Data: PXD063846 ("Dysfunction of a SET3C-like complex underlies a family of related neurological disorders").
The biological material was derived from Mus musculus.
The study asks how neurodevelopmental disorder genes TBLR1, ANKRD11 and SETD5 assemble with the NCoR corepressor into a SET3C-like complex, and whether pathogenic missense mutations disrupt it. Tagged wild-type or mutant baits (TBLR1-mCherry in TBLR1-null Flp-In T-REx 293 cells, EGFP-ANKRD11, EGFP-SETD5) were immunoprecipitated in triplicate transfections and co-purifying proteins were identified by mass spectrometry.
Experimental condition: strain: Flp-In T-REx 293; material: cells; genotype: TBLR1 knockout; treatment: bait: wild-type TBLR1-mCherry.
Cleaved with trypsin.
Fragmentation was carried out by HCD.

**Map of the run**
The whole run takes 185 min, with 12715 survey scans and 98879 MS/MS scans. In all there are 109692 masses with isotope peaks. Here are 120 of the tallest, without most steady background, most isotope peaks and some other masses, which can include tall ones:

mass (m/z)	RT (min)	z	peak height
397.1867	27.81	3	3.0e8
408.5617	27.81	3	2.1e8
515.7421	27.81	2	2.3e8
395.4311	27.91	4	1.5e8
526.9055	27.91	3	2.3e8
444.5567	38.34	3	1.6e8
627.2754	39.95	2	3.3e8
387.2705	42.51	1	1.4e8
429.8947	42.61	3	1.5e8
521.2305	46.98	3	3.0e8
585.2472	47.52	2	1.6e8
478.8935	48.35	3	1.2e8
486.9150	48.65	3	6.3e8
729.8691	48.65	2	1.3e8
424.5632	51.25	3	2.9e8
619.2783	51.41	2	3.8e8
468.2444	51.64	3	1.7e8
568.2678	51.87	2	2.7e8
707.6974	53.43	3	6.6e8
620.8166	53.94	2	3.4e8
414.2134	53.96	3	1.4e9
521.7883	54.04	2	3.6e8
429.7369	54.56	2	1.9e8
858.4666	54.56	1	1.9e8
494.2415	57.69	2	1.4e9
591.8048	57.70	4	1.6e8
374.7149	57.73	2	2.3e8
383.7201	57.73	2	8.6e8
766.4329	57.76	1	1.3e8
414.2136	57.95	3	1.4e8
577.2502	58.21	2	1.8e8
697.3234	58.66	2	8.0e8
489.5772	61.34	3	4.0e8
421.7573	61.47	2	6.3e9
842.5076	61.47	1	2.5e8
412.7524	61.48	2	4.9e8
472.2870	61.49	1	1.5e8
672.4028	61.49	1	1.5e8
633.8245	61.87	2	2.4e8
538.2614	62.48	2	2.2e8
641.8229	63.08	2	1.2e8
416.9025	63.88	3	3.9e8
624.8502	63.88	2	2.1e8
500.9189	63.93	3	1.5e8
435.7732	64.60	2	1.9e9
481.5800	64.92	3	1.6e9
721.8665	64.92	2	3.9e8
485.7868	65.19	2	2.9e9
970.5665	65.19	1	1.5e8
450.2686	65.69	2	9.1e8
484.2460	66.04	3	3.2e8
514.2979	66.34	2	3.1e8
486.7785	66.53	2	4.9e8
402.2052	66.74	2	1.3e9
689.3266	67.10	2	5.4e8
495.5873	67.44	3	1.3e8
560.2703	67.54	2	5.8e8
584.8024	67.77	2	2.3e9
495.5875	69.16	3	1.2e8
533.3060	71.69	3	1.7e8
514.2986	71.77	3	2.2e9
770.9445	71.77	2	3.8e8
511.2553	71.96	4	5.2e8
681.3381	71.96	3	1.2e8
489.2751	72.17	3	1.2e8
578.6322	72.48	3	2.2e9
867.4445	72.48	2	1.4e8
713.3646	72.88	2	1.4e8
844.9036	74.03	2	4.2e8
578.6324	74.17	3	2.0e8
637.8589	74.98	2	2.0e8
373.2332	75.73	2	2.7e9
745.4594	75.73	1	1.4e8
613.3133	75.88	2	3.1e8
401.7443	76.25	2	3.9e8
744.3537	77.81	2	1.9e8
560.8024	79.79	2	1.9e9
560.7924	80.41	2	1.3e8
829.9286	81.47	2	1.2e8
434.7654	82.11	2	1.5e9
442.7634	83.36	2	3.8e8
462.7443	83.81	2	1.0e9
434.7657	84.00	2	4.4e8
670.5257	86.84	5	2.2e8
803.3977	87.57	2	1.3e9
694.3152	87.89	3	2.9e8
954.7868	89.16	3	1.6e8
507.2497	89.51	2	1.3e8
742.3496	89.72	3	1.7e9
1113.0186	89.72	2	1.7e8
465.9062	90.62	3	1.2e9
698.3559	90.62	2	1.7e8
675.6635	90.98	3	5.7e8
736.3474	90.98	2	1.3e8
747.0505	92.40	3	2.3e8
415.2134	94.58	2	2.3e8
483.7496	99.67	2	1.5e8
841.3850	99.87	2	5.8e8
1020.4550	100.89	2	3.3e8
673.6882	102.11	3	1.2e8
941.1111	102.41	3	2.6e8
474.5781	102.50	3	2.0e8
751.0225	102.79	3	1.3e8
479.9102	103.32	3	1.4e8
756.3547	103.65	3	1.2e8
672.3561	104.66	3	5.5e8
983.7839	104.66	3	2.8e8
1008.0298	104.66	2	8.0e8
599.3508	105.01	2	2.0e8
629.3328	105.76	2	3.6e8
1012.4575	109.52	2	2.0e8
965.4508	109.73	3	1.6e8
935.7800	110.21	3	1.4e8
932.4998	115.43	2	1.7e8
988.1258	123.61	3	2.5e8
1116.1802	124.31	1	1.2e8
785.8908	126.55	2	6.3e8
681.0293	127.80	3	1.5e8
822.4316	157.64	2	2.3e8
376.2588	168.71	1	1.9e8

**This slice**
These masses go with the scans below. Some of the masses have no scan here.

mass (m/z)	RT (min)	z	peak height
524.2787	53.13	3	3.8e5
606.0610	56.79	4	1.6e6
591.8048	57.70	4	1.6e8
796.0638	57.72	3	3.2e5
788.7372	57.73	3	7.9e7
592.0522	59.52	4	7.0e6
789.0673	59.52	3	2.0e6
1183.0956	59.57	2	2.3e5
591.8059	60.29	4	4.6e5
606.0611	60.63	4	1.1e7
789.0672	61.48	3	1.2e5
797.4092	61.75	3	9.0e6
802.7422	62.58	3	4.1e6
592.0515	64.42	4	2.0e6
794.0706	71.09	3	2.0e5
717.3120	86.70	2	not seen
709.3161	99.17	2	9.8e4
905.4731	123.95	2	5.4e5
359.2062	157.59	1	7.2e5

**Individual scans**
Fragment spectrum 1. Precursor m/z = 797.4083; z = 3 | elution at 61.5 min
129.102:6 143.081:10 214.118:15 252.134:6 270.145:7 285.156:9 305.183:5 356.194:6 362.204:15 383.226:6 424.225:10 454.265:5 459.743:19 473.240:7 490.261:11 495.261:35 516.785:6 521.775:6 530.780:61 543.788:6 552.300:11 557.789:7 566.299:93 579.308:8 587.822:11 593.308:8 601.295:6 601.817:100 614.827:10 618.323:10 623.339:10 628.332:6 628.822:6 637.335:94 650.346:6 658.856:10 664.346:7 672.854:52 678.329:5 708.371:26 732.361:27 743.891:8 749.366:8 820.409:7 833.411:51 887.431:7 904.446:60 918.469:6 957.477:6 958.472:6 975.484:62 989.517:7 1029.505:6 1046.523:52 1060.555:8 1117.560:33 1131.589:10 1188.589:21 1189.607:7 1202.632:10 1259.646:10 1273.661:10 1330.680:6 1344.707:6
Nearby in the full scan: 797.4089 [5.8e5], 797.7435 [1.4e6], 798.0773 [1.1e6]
Proposed sequence: [Delta:H(2)C(2)]-DKLAQQHAAAAAAAAAATNQQGSAK [favoured]
Peak annotations:
305.183,y3
362.204,y4
490.261,y5
618.323,y6
732.361,y7
833.411,y8
904.446,y9
975.484,y10
1046.523,y11
1117.560,y12
1188.589,y13
1330.680,y15
270.145,b2
383.226,b3
454.265,b4
424.225,b7²⁺
459.743,b8²⁺
989.517,b9
495.261,b9²⁺
1060.555,b10
530.780,b10²⁺
1131.589,b11
566.299,b11²⁺
1202.632,b12
601.817,b12²⁺
1273.661,b13
637.335,b13²⁺
1344.707,b14
672.854,b14²⁺
708.371,b15²⁺
743.891,b16²⁺
129.102,y1-H2O
473.240,y5-NH3
601.295,y6-NH3
957.477,y10-H2O
1029.505,y11-NH3
252.134,b2-H2O
521.775,b10-H2O²⁺
557.789,b11-NH3²⁺
593.308,b12-NH3²⁺
628.332,b13-H2O²⁺
628.822,b13-NH3²⁺
664.346,b14-NH3²⁺
143.081,internal-AA
214.118,internal-AAA
285.156,internal-AAAA
958.472,y10-H2O 13C

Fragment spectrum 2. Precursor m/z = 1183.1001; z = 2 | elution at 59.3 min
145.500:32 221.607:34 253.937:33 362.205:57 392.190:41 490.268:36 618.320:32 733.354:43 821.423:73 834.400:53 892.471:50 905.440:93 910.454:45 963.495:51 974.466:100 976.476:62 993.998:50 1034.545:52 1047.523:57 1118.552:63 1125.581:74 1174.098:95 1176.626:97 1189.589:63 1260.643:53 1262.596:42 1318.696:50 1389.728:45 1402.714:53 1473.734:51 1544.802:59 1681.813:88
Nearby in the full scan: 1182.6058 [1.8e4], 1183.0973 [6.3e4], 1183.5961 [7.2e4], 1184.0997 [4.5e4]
Proposed sequence: DKLAQQHAAAAAAAAAATN[Deamidated]QQGSAK [probable]; or DKLAQQHAAAAAAAAAATNQ[Deamidated]QGSAK [outside chance]
The fragments leave the site open.
Peak annotations for the leading candidate:
362.205,y4
490.268,y5
618.320,y6
733.354,y7
834.400,y8
905.440,y9
976.476,y10
1047.523,y11
1118.552,y12
1189.589,y13
1260.643,y14
1402.714,y16
1473.734,y17
1544.802,y18
1681.813,y19
1125.581,y24²⁺
821.423,b7
892.471,b8
963.495,b9
1034.545,b10
1176.626,b12
1318.696,b14
1389.728,b15
993.998,b21-NH3²⁺
1174.098,precursor-H2O²⁺

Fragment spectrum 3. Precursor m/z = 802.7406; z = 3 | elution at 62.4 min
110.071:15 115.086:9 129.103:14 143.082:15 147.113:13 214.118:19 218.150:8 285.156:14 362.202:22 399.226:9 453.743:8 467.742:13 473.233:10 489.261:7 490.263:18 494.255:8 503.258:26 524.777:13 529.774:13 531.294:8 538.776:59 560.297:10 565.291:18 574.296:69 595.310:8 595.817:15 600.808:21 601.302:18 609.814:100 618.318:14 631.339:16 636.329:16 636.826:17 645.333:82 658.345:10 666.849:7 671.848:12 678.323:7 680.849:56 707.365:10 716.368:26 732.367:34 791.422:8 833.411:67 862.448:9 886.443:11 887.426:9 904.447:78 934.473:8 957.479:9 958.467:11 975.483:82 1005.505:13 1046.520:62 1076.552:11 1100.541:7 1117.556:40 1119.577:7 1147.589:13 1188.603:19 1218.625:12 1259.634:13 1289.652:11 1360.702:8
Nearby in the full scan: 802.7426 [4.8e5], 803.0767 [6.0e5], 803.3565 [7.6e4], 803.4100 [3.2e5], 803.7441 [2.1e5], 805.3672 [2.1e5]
Proposed sequence: [Acetyl]-DKLAQQHAAAAAAAAAATNQQGSAK [uncertain]
Peak annotations:
147.113,y1
218.150,y2
362.202,y4
490.263,y5
618.318,y6
732.367,y7
833.411,y8
904.447,y9
975.483,y10
1046.520,y11
1117.556,y12
1188.603,y13
1259.634,y14
399.226,b3
934.473,b8
467.742,b8²⁺
1005.505,b9
503.258,b9²⁺
1076.552,b10
538.776,b10²⁺
1147.589,b11
574.296,b11²⁺
1218.625,b12
609.814,b12²⁺
1289.652,b13
645.333,b13²⁺
1360.702,b14
680.849,b14²⁺
716.368,b15²⁺
129.103,y1-H2O
473.233,y5-NH3
601.302,y6-NH3
886.443,y9-H2O
887.426,y9-NH3
957.479,y10-H2O
958.467,y10-NH3
1100.541,y12-NH3
494.255,b9-H2O²⁺
529.774,b10-H2O²⁺
565.291,b11-H2O²⁺
600.808,b12-H2O²⁺
636.329,b13-H2O²⁺
636.826,b13-NH3²⁺
671.848,b14-H2O²⁺
707.365,b15-H2O²⁺
115.086,internal-AA-CO
143.082,internal-AA
214.118,internal-AAA
285.156,internal-AAAA
110.071,imm H

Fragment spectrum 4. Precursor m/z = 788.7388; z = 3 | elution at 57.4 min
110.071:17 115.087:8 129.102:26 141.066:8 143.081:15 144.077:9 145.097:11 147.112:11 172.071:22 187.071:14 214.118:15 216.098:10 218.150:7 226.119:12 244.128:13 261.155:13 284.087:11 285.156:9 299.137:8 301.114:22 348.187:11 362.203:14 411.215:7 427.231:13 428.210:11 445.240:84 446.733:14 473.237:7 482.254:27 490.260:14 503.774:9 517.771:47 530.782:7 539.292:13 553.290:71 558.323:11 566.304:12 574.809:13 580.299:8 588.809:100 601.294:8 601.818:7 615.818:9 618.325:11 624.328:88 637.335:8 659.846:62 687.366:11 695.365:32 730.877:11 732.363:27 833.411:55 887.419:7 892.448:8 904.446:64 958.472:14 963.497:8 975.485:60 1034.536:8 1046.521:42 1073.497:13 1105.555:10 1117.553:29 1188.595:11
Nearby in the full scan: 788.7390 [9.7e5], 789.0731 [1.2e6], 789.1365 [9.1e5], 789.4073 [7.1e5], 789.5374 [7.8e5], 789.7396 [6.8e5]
Compared with scan 2, the neutral mass is about 0.99 Da lighter. Shared peaks include that scan's b9, b10, y4, y5 and y6. Moved by the same mass: that scan's y7 to 732.363, y8 to 833.411, y9 to 904.446, y10 to 975.485, y11 to 1046.521.
Proposed sequence: DKLAQQHAAAAAAAAAATNQQGSAK [secure]
Peak annotations:
147.112,y1
218.150,y2
362.203,y4
490.260,y5
618.325,y6
732.363,y7
833.411,y8
904.446,y9
975.485,y10
1046.521,y11
1117.553,y12
1188.595,y13
244.128,b2
411.215,b7²⁺
446.733,b8²⁺
963.497,b9
482.254,b9²⁺
1034.536,b10
517.771,b10²⁺
553.290,b11²⁺
588.809,b12²⁺
624.328,b13²⁺
659.846,b14²⁺
695.365,b15²⁺
730.877,b16²⁺
129.102,y1-H2O
473.237,y5-NH3
601.294,y6-NH3
887.419,y9-NH3
226.119,b2-H2O
580.299,b12-NH3²⁺
615.818,b13-NH3²⁺
115.087,internal-AA-CO
143.081,internal-AA
214.118,internal-AAA
216.098,internal-TN
285.156,internal-AAAA
110.071,imm H

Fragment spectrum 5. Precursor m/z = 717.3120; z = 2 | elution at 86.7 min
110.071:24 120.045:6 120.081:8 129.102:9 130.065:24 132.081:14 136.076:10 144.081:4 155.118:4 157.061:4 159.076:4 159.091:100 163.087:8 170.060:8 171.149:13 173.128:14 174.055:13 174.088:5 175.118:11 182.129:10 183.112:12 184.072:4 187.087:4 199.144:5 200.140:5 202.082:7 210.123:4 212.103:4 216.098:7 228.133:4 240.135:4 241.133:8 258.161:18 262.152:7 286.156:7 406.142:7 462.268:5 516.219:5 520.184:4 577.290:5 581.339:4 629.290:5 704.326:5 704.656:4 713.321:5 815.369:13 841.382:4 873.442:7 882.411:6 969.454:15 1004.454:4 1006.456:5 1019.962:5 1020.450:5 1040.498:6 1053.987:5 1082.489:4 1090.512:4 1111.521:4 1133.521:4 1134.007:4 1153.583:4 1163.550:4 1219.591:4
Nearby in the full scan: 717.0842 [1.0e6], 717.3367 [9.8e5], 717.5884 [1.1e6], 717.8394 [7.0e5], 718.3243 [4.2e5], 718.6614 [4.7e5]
Proposed sequence: [Gln->pyro-Glu]-QFM[Oxidation]NVWTDHEK [probable]
Peak annotations:
629.290,y5
815.369,y6
406.142,b3
520.184,b4
129.102,y1-H2O
1111.521,y9-CH4SO
110.071,imm H
120.081,imm F
159.091,imm W

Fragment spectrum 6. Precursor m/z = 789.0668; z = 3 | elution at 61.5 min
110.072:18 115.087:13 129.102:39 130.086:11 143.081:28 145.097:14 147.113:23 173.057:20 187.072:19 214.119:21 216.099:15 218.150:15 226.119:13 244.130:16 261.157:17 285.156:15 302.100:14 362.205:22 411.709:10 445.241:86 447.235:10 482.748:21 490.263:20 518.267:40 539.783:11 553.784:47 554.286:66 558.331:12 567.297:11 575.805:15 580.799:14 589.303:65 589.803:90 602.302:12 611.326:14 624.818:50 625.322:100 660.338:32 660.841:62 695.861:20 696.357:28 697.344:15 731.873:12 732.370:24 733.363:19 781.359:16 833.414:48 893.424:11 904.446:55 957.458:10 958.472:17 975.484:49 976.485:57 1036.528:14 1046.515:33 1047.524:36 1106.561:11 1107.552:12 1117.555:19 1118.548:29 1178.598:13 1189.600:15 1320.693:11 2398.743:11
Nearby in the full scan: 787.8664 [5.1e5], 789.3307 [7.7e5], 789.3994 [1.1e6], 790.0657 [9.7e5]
Proposed sequence: DKLAQ[Deamidated]QHAAAAAAAAAATNQQGSAK [uncertain]; or DKLAQQ[Deamidated]HAAAAAAAAAATNQQGSAK [uncertain]
The fragments leave the site open.
Peak annotations for the leading candidate:
147.113,y1
218.150,y2
362.205,y4
490.263,y5
732.370,y7
833.414,y8
904.446,y9
975.484,y10
1046.515,y11
1117.555,y12
244.130,b2
411.709,b7²⁺
447.235,b8²⁺
482.748,b9²⁺
518.267,b10²⁺
1106.561,b11
553.784,b11²⁺
589.303,b12²⁺
624.818,b13²⁺
660.338,b14²⁺
695.861,b15²⁺
129.102,y1-H2O
130.086,y1-NH3
958.472,y10-NH3
226.119,b2-H2O
580.799,b12-NH3²⁺
115.087,internal-AA-CO
143.081,internal-AA
214.119,internal-AAA
216.099,internal-TN
285.156,internal-AAAA
110.072,imm H
589.803,b12²⁺ 13C
696.357,b15²⁺ 13C
976.485,y10 13C
1047.524,y11 13C

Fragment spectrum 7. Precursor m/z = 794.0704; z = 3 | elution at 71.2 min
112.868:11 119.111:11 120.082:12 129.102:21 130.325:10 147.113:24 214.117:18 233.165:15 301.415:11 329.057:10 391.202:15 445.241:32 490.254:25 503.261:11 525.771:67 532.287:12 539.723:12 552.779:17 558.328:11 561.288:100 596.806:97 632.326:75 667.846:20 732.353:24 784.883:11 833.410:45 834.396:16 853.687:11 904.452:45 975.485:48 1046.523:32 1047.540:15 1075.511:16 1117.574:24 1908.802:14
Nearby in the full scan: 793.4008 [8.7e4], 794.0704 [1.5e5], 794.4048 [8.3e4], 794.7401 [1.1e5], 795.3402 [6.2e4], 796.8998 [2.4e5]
Proposed sequence: DKLAQQH[Oxidation]AAAAAAAAAATNQQGSAK [outside chance]
Peak annotations:
147.113,y1
732.353,y7
833.410,y8
904.452,y9
975.485,y10
1046.523,y11
1117.574,y12
525.771,b10²⁺
561.288,b11²⁺
596.806,b12²⁺
632.326,b13²⁺
667.846,b14²⁺
129.102,y1-H2O
552.779,b11-NH3²⁺
214.117,internal-AAA

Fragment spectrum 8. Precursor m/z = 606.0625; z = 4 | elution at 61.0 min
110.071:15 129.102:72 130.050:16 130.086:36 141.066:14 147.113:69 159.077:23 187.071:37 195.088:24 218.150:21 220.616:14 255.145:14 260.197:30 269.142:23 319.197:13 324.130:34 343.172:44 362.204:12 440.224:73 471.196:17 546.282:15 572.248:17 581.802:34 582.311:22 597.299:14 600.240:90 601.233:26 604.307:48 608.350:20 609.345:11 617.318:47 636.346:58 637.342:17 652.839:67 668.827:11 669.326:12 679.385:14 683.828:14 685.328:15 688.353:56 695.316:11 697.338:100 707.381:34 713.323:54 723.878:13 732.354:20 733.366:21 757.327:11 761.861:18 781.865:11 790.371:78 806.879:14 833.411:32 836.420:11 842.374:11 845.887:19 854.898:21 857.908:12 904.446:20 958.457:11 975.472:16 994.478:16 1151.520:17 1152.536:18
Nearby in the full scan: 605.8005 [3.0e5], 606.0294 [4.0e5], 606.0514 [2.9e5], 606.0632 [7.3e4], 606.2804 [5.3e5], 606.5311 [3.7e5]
Proposed sequence: DK[Carbamidomethyl]LAQQHAAAAAAAAAATNQQGSAK [outside chance]; or DKLAQQH[Carbamidomethyl]AAAAAAAAAATNQQGSAK [outside chance]; or D[Carbamidomethyl]KLAQQHAAAAAAAAAATNQQGSAK [outside chance]; or [Carbamidomethyl]-DKLAQQHAAAAAAAAAATNQQGSAK [outside chance]
The fragments leave the site open.
Peak annotations for the leading candidate:
147.113,y1
218.150,y2
362.204,y4
732.354,y7
833.411,y8
904.446,y9
975.472,y10
546.282,b10²⁺
581.802,b11²⁺
617.318,b12²⁺
652.839,b13²⁺
688.353,b14²⁺
723.878,b15²⁺
129.102,y1-H2O
130.086,y1-NH3
958.457,y10-NH3
836.420,b18-H2O²⁺
110.071,imm H

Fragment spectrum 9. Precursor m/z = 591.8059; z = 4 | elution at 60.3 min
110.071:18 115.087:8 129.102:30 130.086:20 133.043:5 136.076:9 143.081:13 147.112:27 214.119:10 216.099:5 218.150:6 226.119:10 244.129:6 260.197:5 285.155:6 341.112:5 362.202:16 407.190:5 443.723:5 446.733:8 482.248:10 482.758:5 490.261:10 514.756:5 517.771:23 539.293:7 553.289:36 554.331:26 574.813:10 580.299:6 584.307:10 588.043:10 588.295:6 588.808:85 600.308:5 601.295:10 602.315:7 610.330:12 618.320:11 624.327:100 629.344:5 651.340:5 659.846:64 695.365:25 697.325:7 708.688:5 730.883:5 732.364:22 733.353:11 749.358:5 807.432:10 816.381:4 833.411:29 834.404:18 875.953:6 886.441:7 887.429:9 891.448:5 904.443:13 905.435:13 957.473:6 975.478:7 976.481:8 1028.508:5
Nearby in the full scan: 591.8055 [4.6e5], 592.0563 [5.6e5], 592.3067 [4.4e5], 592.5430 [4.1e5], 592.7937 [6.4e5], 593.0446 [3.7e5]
The same neutral mass as scan 4, at another charge, but 3 min later. Recurring here: that scan's y2, y4, y5, y6, y7, y8, y9 and y10.
Proposed sequence: DKLAQQHAAAAAAAAAATNQQGSAK [secure]
Peak annotations:
147.112,y1
218.150,y2
362.202,y4
490.261,y5
618.320,y6
732.364,y7
833.411,y8
904.443,y9
975.478,y10
244.129,b2
446.733,b8²⁺
482.248,b9²⁺
517.771,b10²⁺
553.289,b11²⁺
588.808,b12²⁺
624.327,b13²⁺
659.846,b14²⁺
695.365,b15²⁺
730.883,b16²⁺
129.102,y1-H2O
130.086,y1-NH3
600.308,y6-H2O
601.295,y6-NH3
816.381,y8-NH3
886.441,y9-H2O
443.723,y9-H2O²⁺
957.473,y10-H2O
1028.508,y11-H2O
514.756,y11-H2O²⁺
226.119,b2-H2O
580.299,b12-NH3²⁺
115.087,internal-AA-CO
143.081,internal-AA
214.119,internal-AAA
216.099,internal-TN
285.155,internal-AAAA
110.071,imm H
976.481,y10 13C

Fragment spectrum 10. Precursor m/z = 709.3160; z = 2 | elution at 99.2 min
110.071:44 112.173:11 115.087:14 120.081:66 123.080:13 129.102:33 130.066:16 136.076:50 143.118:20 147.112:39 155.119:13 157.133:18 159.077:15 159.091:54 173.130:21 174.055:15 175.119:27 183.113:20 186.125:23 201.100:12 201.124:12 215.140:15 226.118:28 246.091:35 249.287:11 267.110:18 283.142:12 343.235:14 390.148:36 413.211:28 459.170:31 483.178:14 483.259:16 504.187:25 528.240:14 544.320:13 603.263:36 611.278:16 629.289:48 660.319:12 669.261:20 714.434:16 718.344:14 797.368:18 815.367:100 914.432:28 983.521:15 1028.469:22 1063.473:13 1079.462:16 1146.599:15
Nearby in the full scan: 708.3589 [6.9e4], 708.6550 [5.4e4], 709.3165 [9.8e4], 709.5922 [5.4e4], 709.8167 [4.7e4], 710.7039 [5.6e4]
Against scan 5, the neutral mass is about 15.99 Da lighter. The peaks in common include scan 5's y5 and y6. Shifted by that mass: that scan's b3 to 390.148, b4 to 504.187.
Proposed sequence: [Gln->pyro-Glu]-QFMNVWTDHEK [secure]
Peak annotations:
147.112,y1
413.211,y3
528.240,y4
629.289,y5
815.367,y6
914.432,y7
1028.469,y8
390.148,b3
504.187,b4
603.263,b5
129.102,y1-H2O
611.278,y5-H2O
797.368,y6-H2O
246.091,internal-MN
267.110,internal-HE
110.071,imm H
120.081,imm F
159.091,imm W

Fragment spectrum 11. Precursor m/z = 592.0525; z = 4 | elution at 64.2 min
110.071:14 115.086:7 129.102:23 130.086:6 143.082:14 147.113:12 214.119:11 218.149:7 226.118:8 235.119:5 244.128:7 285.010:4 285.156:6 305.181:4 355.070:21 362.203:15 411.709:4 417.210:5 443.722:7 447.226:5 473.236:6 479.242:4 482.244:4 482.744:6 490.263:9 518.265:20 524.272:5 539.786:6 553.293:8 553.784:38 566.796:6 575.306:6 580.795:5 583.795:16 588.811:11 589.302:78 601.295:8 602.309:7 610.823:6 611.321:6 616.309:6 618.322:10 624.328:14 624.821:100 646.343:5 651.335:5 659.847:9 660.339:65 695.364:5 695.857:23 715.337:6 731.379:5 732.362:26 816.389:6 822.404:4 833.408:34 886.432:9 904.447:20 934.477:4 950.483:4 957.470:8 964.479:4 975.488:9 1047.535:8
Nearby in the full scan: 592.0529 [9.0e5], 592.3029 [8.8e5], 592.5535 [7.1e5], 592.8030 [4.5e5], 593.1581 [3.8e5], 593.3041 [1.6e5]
Same neutral mass as scan 2, at another charge, but 5 min later. A modification may sit on another residue here, which would move the fragments between the two sites. Recurring here: scan 2's y4, y5 and y6.
Proposed sequence: DKLAQ[Deamidated]QHAAAAAAAAAATNQQGSAK [uncertain]; or DKLAQQ[Deamidated]HAAAAAAAAAATNQQGSAK [uncertain]
The fragments leave the site open.
Peak annotations for the leading candidate:
147.113,y1
218.149,y2
305.181,y3
362.203,y4
490.263,y5
618.322,y6
732.362,y7
833.408,y8
417.210,y8²⁺
904.447,y9
975.488,y10
244.128,b2
822.404,b7
411.709,b7²⁺
447.226,b8²⁺
964.479,b9
482.744,b9²⁺
518.265,b10²⁺
553.784,b11²⁺
589.302,b12²⁺
624.821,b13²⁺
660.339,b14²⁺
695.857,b15²⁺
731.379,b16²⁺
129.102,y1-H2O
130.086,y1-NH3
473.236,y5-NH3
601.295,y6-NH3
715.337,y7-NH3
816.389,y8-NH3
886.432,y9-H2O
443.722,y9-H2O²⁺
957.470,y10-H2O
479.242,y10-H2O²⁺
226.118,b2-H2O
580.795,b12-NH3²⁺
616.309,b13-NH3²⁺
651.335,b14-H2O²⁺
115.086,internal-AA-CO
143.082,internal-AA
214.119,internal-AAA
285.156,internal-AAAA
110.071,imm H

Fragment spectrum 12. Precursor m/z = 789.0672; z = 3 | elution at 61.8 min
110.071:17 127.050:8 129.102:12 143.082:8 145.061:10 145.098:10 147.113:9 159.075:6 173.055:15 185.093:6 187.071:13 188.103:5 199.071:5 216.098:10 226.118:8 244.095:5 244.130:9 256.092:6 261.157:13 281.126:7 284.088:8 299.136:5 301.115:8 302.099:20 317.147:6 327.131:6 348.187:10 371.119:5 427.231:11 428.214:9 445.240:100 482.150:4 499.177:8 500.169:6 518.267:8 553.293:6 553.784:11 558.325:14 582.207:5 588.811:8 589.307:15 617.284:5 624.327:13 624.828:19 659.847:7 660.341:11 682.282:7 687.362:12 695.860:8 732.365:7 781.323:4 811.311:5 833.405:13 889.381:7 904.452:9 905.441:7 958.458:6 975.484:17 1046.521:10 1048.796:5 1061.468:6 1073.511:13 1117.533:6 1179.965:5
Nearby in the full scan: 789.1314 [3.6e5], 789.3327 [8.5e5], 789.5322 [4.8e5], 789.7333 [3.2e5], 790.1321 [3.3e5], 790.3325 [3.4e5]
Compared with scan 4, this peptide measures about 0.99 Da heavier. Shared peaks include scan 4's b2, y1, y7, y8, y9, y10 and y11. Moved by the same mass, divided by the ion's charge: scan 4's b10²⁺ to 518.267, b11²⁺ to 553.784, b12²⁺ to 589.307, b13²⁺ to 624.828, b14²⁺ to 660.341.
Proposed sequence: DKLAQQ[Deamidated]HAAAAAAAAAATNQQGSAK [favoured]; or DKLAQ[Deamidated]QHAAAAAAAAAATNQQGSAK [outside chance]
The fragments leave the site open.
Peak annotations for the leading candidate:
147.113,y1
732.365,y7
833.405,y8
904.452,y9
975.484,y10
1046.521,y11
905.441,y20²⁺
244.130,b2
518.267,b10²⁺
553.784,b11²⁺
589.307,b12²⁺
624.828,b13²⁺
660.341,b14²⁺
695.860,b15²⁺
129.102,y1-H2O
958.458,y10-NH3
226.118,b2-H2O
216.098,internal-GSA
110.071,imm H

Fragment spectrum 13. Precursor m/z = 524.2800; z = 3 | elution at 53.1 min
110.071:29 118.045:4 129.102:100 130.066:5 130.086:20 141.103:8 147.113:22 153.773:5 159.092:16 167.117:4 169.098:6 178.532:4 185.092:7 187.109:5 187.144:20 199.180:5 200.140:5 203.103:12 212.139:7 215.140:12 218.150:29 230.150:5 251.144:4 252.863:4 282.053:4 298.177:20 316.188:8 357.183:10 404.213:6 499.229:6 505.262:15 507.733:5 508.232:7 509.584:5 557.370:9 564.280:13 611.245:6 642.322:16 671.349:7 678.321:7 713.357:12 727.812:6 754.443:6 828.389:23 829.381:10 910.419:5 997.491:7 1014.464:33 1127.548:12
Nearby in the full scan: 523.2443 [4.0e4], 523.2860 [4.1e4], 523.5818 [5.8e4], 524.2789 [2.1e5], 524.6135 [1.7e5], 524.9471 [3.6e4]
Proposed sequence: KTTIIWDAHTGEAK [secure]
Peak annotations:
147.113,y1
218.150,y2
404.213,y4
505.262,y5
642.322,y6
713.357,y7
357.183,y7²⁺
828.389,y8
1014.464,y9
507.733,y9²⁺
1127.548,y10
564.280,y10²⁺
671.349,y12²⁺
230.150,b2
557.370,b5
129.102,y1-H2O
130.086,y1-NH3
200.140,y2-H2O
499.229,y9-NH3²⁺
212.139,b2-H2O
185.092,internal-TT-H2O
187.144,internal-TI-CO
203.103,internal-TT
215.140,internal-TI
298.177,internal-TTI-H2O
316.188,internal-TTI
110.071,imm H
159.092,imm W
508.232,y9²⁺ 13C

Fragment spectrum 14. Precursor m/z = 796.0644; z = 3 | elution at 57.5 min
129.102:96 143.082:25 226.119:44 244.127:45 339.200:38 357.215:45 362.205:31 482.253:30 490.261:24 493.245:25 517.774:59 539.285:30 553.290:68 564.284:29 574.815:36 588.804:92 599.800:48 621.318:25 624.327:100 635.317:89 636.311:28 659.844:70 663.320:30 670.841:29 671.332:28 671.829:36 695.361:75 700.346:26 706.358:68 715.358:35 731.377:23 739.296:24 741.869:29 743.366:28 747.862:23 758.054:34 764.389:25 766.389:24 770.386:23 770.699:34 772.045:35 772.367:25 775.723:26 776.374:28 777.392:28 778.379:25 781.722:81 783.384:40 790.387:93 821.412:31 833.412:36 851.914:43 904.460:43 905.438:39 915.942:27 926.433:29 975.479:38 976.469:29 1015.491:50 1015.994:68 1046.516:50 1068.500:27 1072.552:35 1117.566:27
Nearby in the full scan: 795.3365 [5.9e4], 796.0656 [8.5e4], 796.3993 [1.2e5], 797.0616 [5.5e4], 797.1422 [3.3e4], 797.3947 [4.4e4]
Proposed sequence: unassigned

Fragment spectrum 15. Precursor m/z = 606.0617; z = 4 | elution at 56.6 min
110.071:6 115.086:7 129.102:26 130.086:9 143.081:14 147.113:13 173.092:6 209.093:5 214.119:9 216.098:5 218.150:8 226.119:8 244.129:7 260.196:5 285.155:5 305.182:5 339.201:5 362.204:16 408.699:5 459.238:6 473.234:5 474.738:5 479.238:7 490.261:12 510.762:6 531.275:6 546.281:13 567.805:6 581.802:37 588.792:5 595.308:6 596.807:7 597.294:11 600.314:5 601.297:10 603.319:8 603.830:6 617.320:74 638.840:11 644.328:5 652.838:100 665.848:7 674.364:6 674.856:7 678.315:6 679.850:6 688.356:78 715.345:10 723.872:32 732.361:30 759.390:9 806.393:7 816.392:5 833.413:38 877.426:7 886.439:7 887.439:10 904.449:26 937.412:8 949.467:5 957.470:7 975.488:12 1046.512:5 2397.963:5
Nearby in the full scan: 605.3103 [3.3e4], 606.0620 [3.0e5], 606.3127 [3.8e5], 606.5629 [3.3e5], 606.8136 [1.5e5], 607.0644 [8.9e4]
Relative to scan 4, the neutral mass is about 57.02 Da heavier. Shared peaks include scan 4's y2, y4, y5, y7, y8, y9, y10 and y11. Moved by the same mass, divided by the ion's charge: that scan's b9²⁺ to 510.762, b10²⁺ to 546.281, b11²⁺ to 581.802, b12²⁺ to 617.320, b13²⁺ to 652.838.
Proposed sequence: DKLAQQH[Carbamidomethyl]AAAAAAAAAATNQQGSAK [favoured]
Peak annotations:
147.113,y1
218.150,y2
305.182,y3
362.204,y4
490.261,y5
732.361,y7
833.413,y8
904.449,y9
975.488,y10
1046.512,y11
665.848,y15²⁺
244.129,b2
510.762,b9²⁺
546.281,b10²⁺
581.802,b11²⁺
617.320,b12²⁺
652.838,b13²⁺
688.356,b14²⁺
459.238,b14³⁺
723.872,b15²⁺
759.390,b16²⁺
129.102,y1-H2O
130.086,y1-NH3
173.092,y4-NH3²⁺
473.234,y5-NH3
600.314,y6-H2O
601.297,y6-NH3
715.345,y7-NH3
816.392,y8-NH3
408.699,y8-NH3²⁺
886.439,y9-H2O
957.470,y10-H2O
479.238,y10-H2O²⁺
226.119,b2-H2O
339.201,b3-H2O
644.328,b13-NH3²⁺
679.850,b14-NH3²⁺
115.086,internal-AA-CO
143.081,internal-AA
214.119,internal-AAA
216.098,internal-TN
285.155,internal-AAAA
110.071,imm H

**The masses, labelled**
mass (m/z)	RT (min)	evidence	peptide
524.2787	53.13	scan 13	KTTIIWDAHTGEAK
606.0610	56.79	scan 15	DKLAQQH[Carbamidomethyl]AAAAAAAAAATNQQGSAK (uncertain)
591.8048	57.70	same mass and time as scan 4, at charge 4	DKLAQQHAAAAAAAAAATNQQGSAK
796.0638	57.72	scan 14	unassigned
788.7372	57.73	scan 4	DKLAQQHAAAAAAAAAATNQQGSAK
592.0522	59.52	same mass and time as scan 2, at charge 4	DKLAQQHAAAAAAAAAATN[Deamidated]QQGSAK (site uncertain)
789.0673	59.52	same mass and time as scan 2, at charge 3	DKLAQQHAAAAAAAAAATN[Deamidated]QQGSAK (site uncertain)
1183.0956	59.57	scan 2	DKLAQQHAAAAAAAAAATN[Deamidated]QQGSAK (site uncertain)
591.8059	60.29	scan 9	DKLAQQHAAAAAAAAAATNQQGSAK
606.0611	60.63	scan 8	DK[Carbamidomethyl]LAQQHAAAAAAAAAATNQQGSAK (only a guess)
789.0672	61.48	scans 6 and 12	DKLAQQ[Deamidated]HAAAAAAAAAATNQQGSAK (site uncertain)
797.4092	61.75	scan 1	[Delta:H(2)C(2)]-DKLAQQHAAAAAAAAAATNQQGSAK (uncertain)
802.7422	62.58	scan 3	[Acetyl]-DKLAQQHAAAAAAAAAATNQQGSAK (only a guess)
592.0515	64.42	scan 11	DKLAQ[Deamidated]QHAAAAAAAAAATNQQGSAK (site uncertain)
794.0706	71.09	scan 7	DKLAQQH[Oxidation]AAAAAAAAAATNQQGSAK (only a guess)
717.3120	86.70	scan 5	[Gln->pyro-Glu]-QFM[Oxidation]NVWTDHEK
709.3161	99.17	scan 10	[Gln->pyro-Glu]-QFMNVWTDHEK
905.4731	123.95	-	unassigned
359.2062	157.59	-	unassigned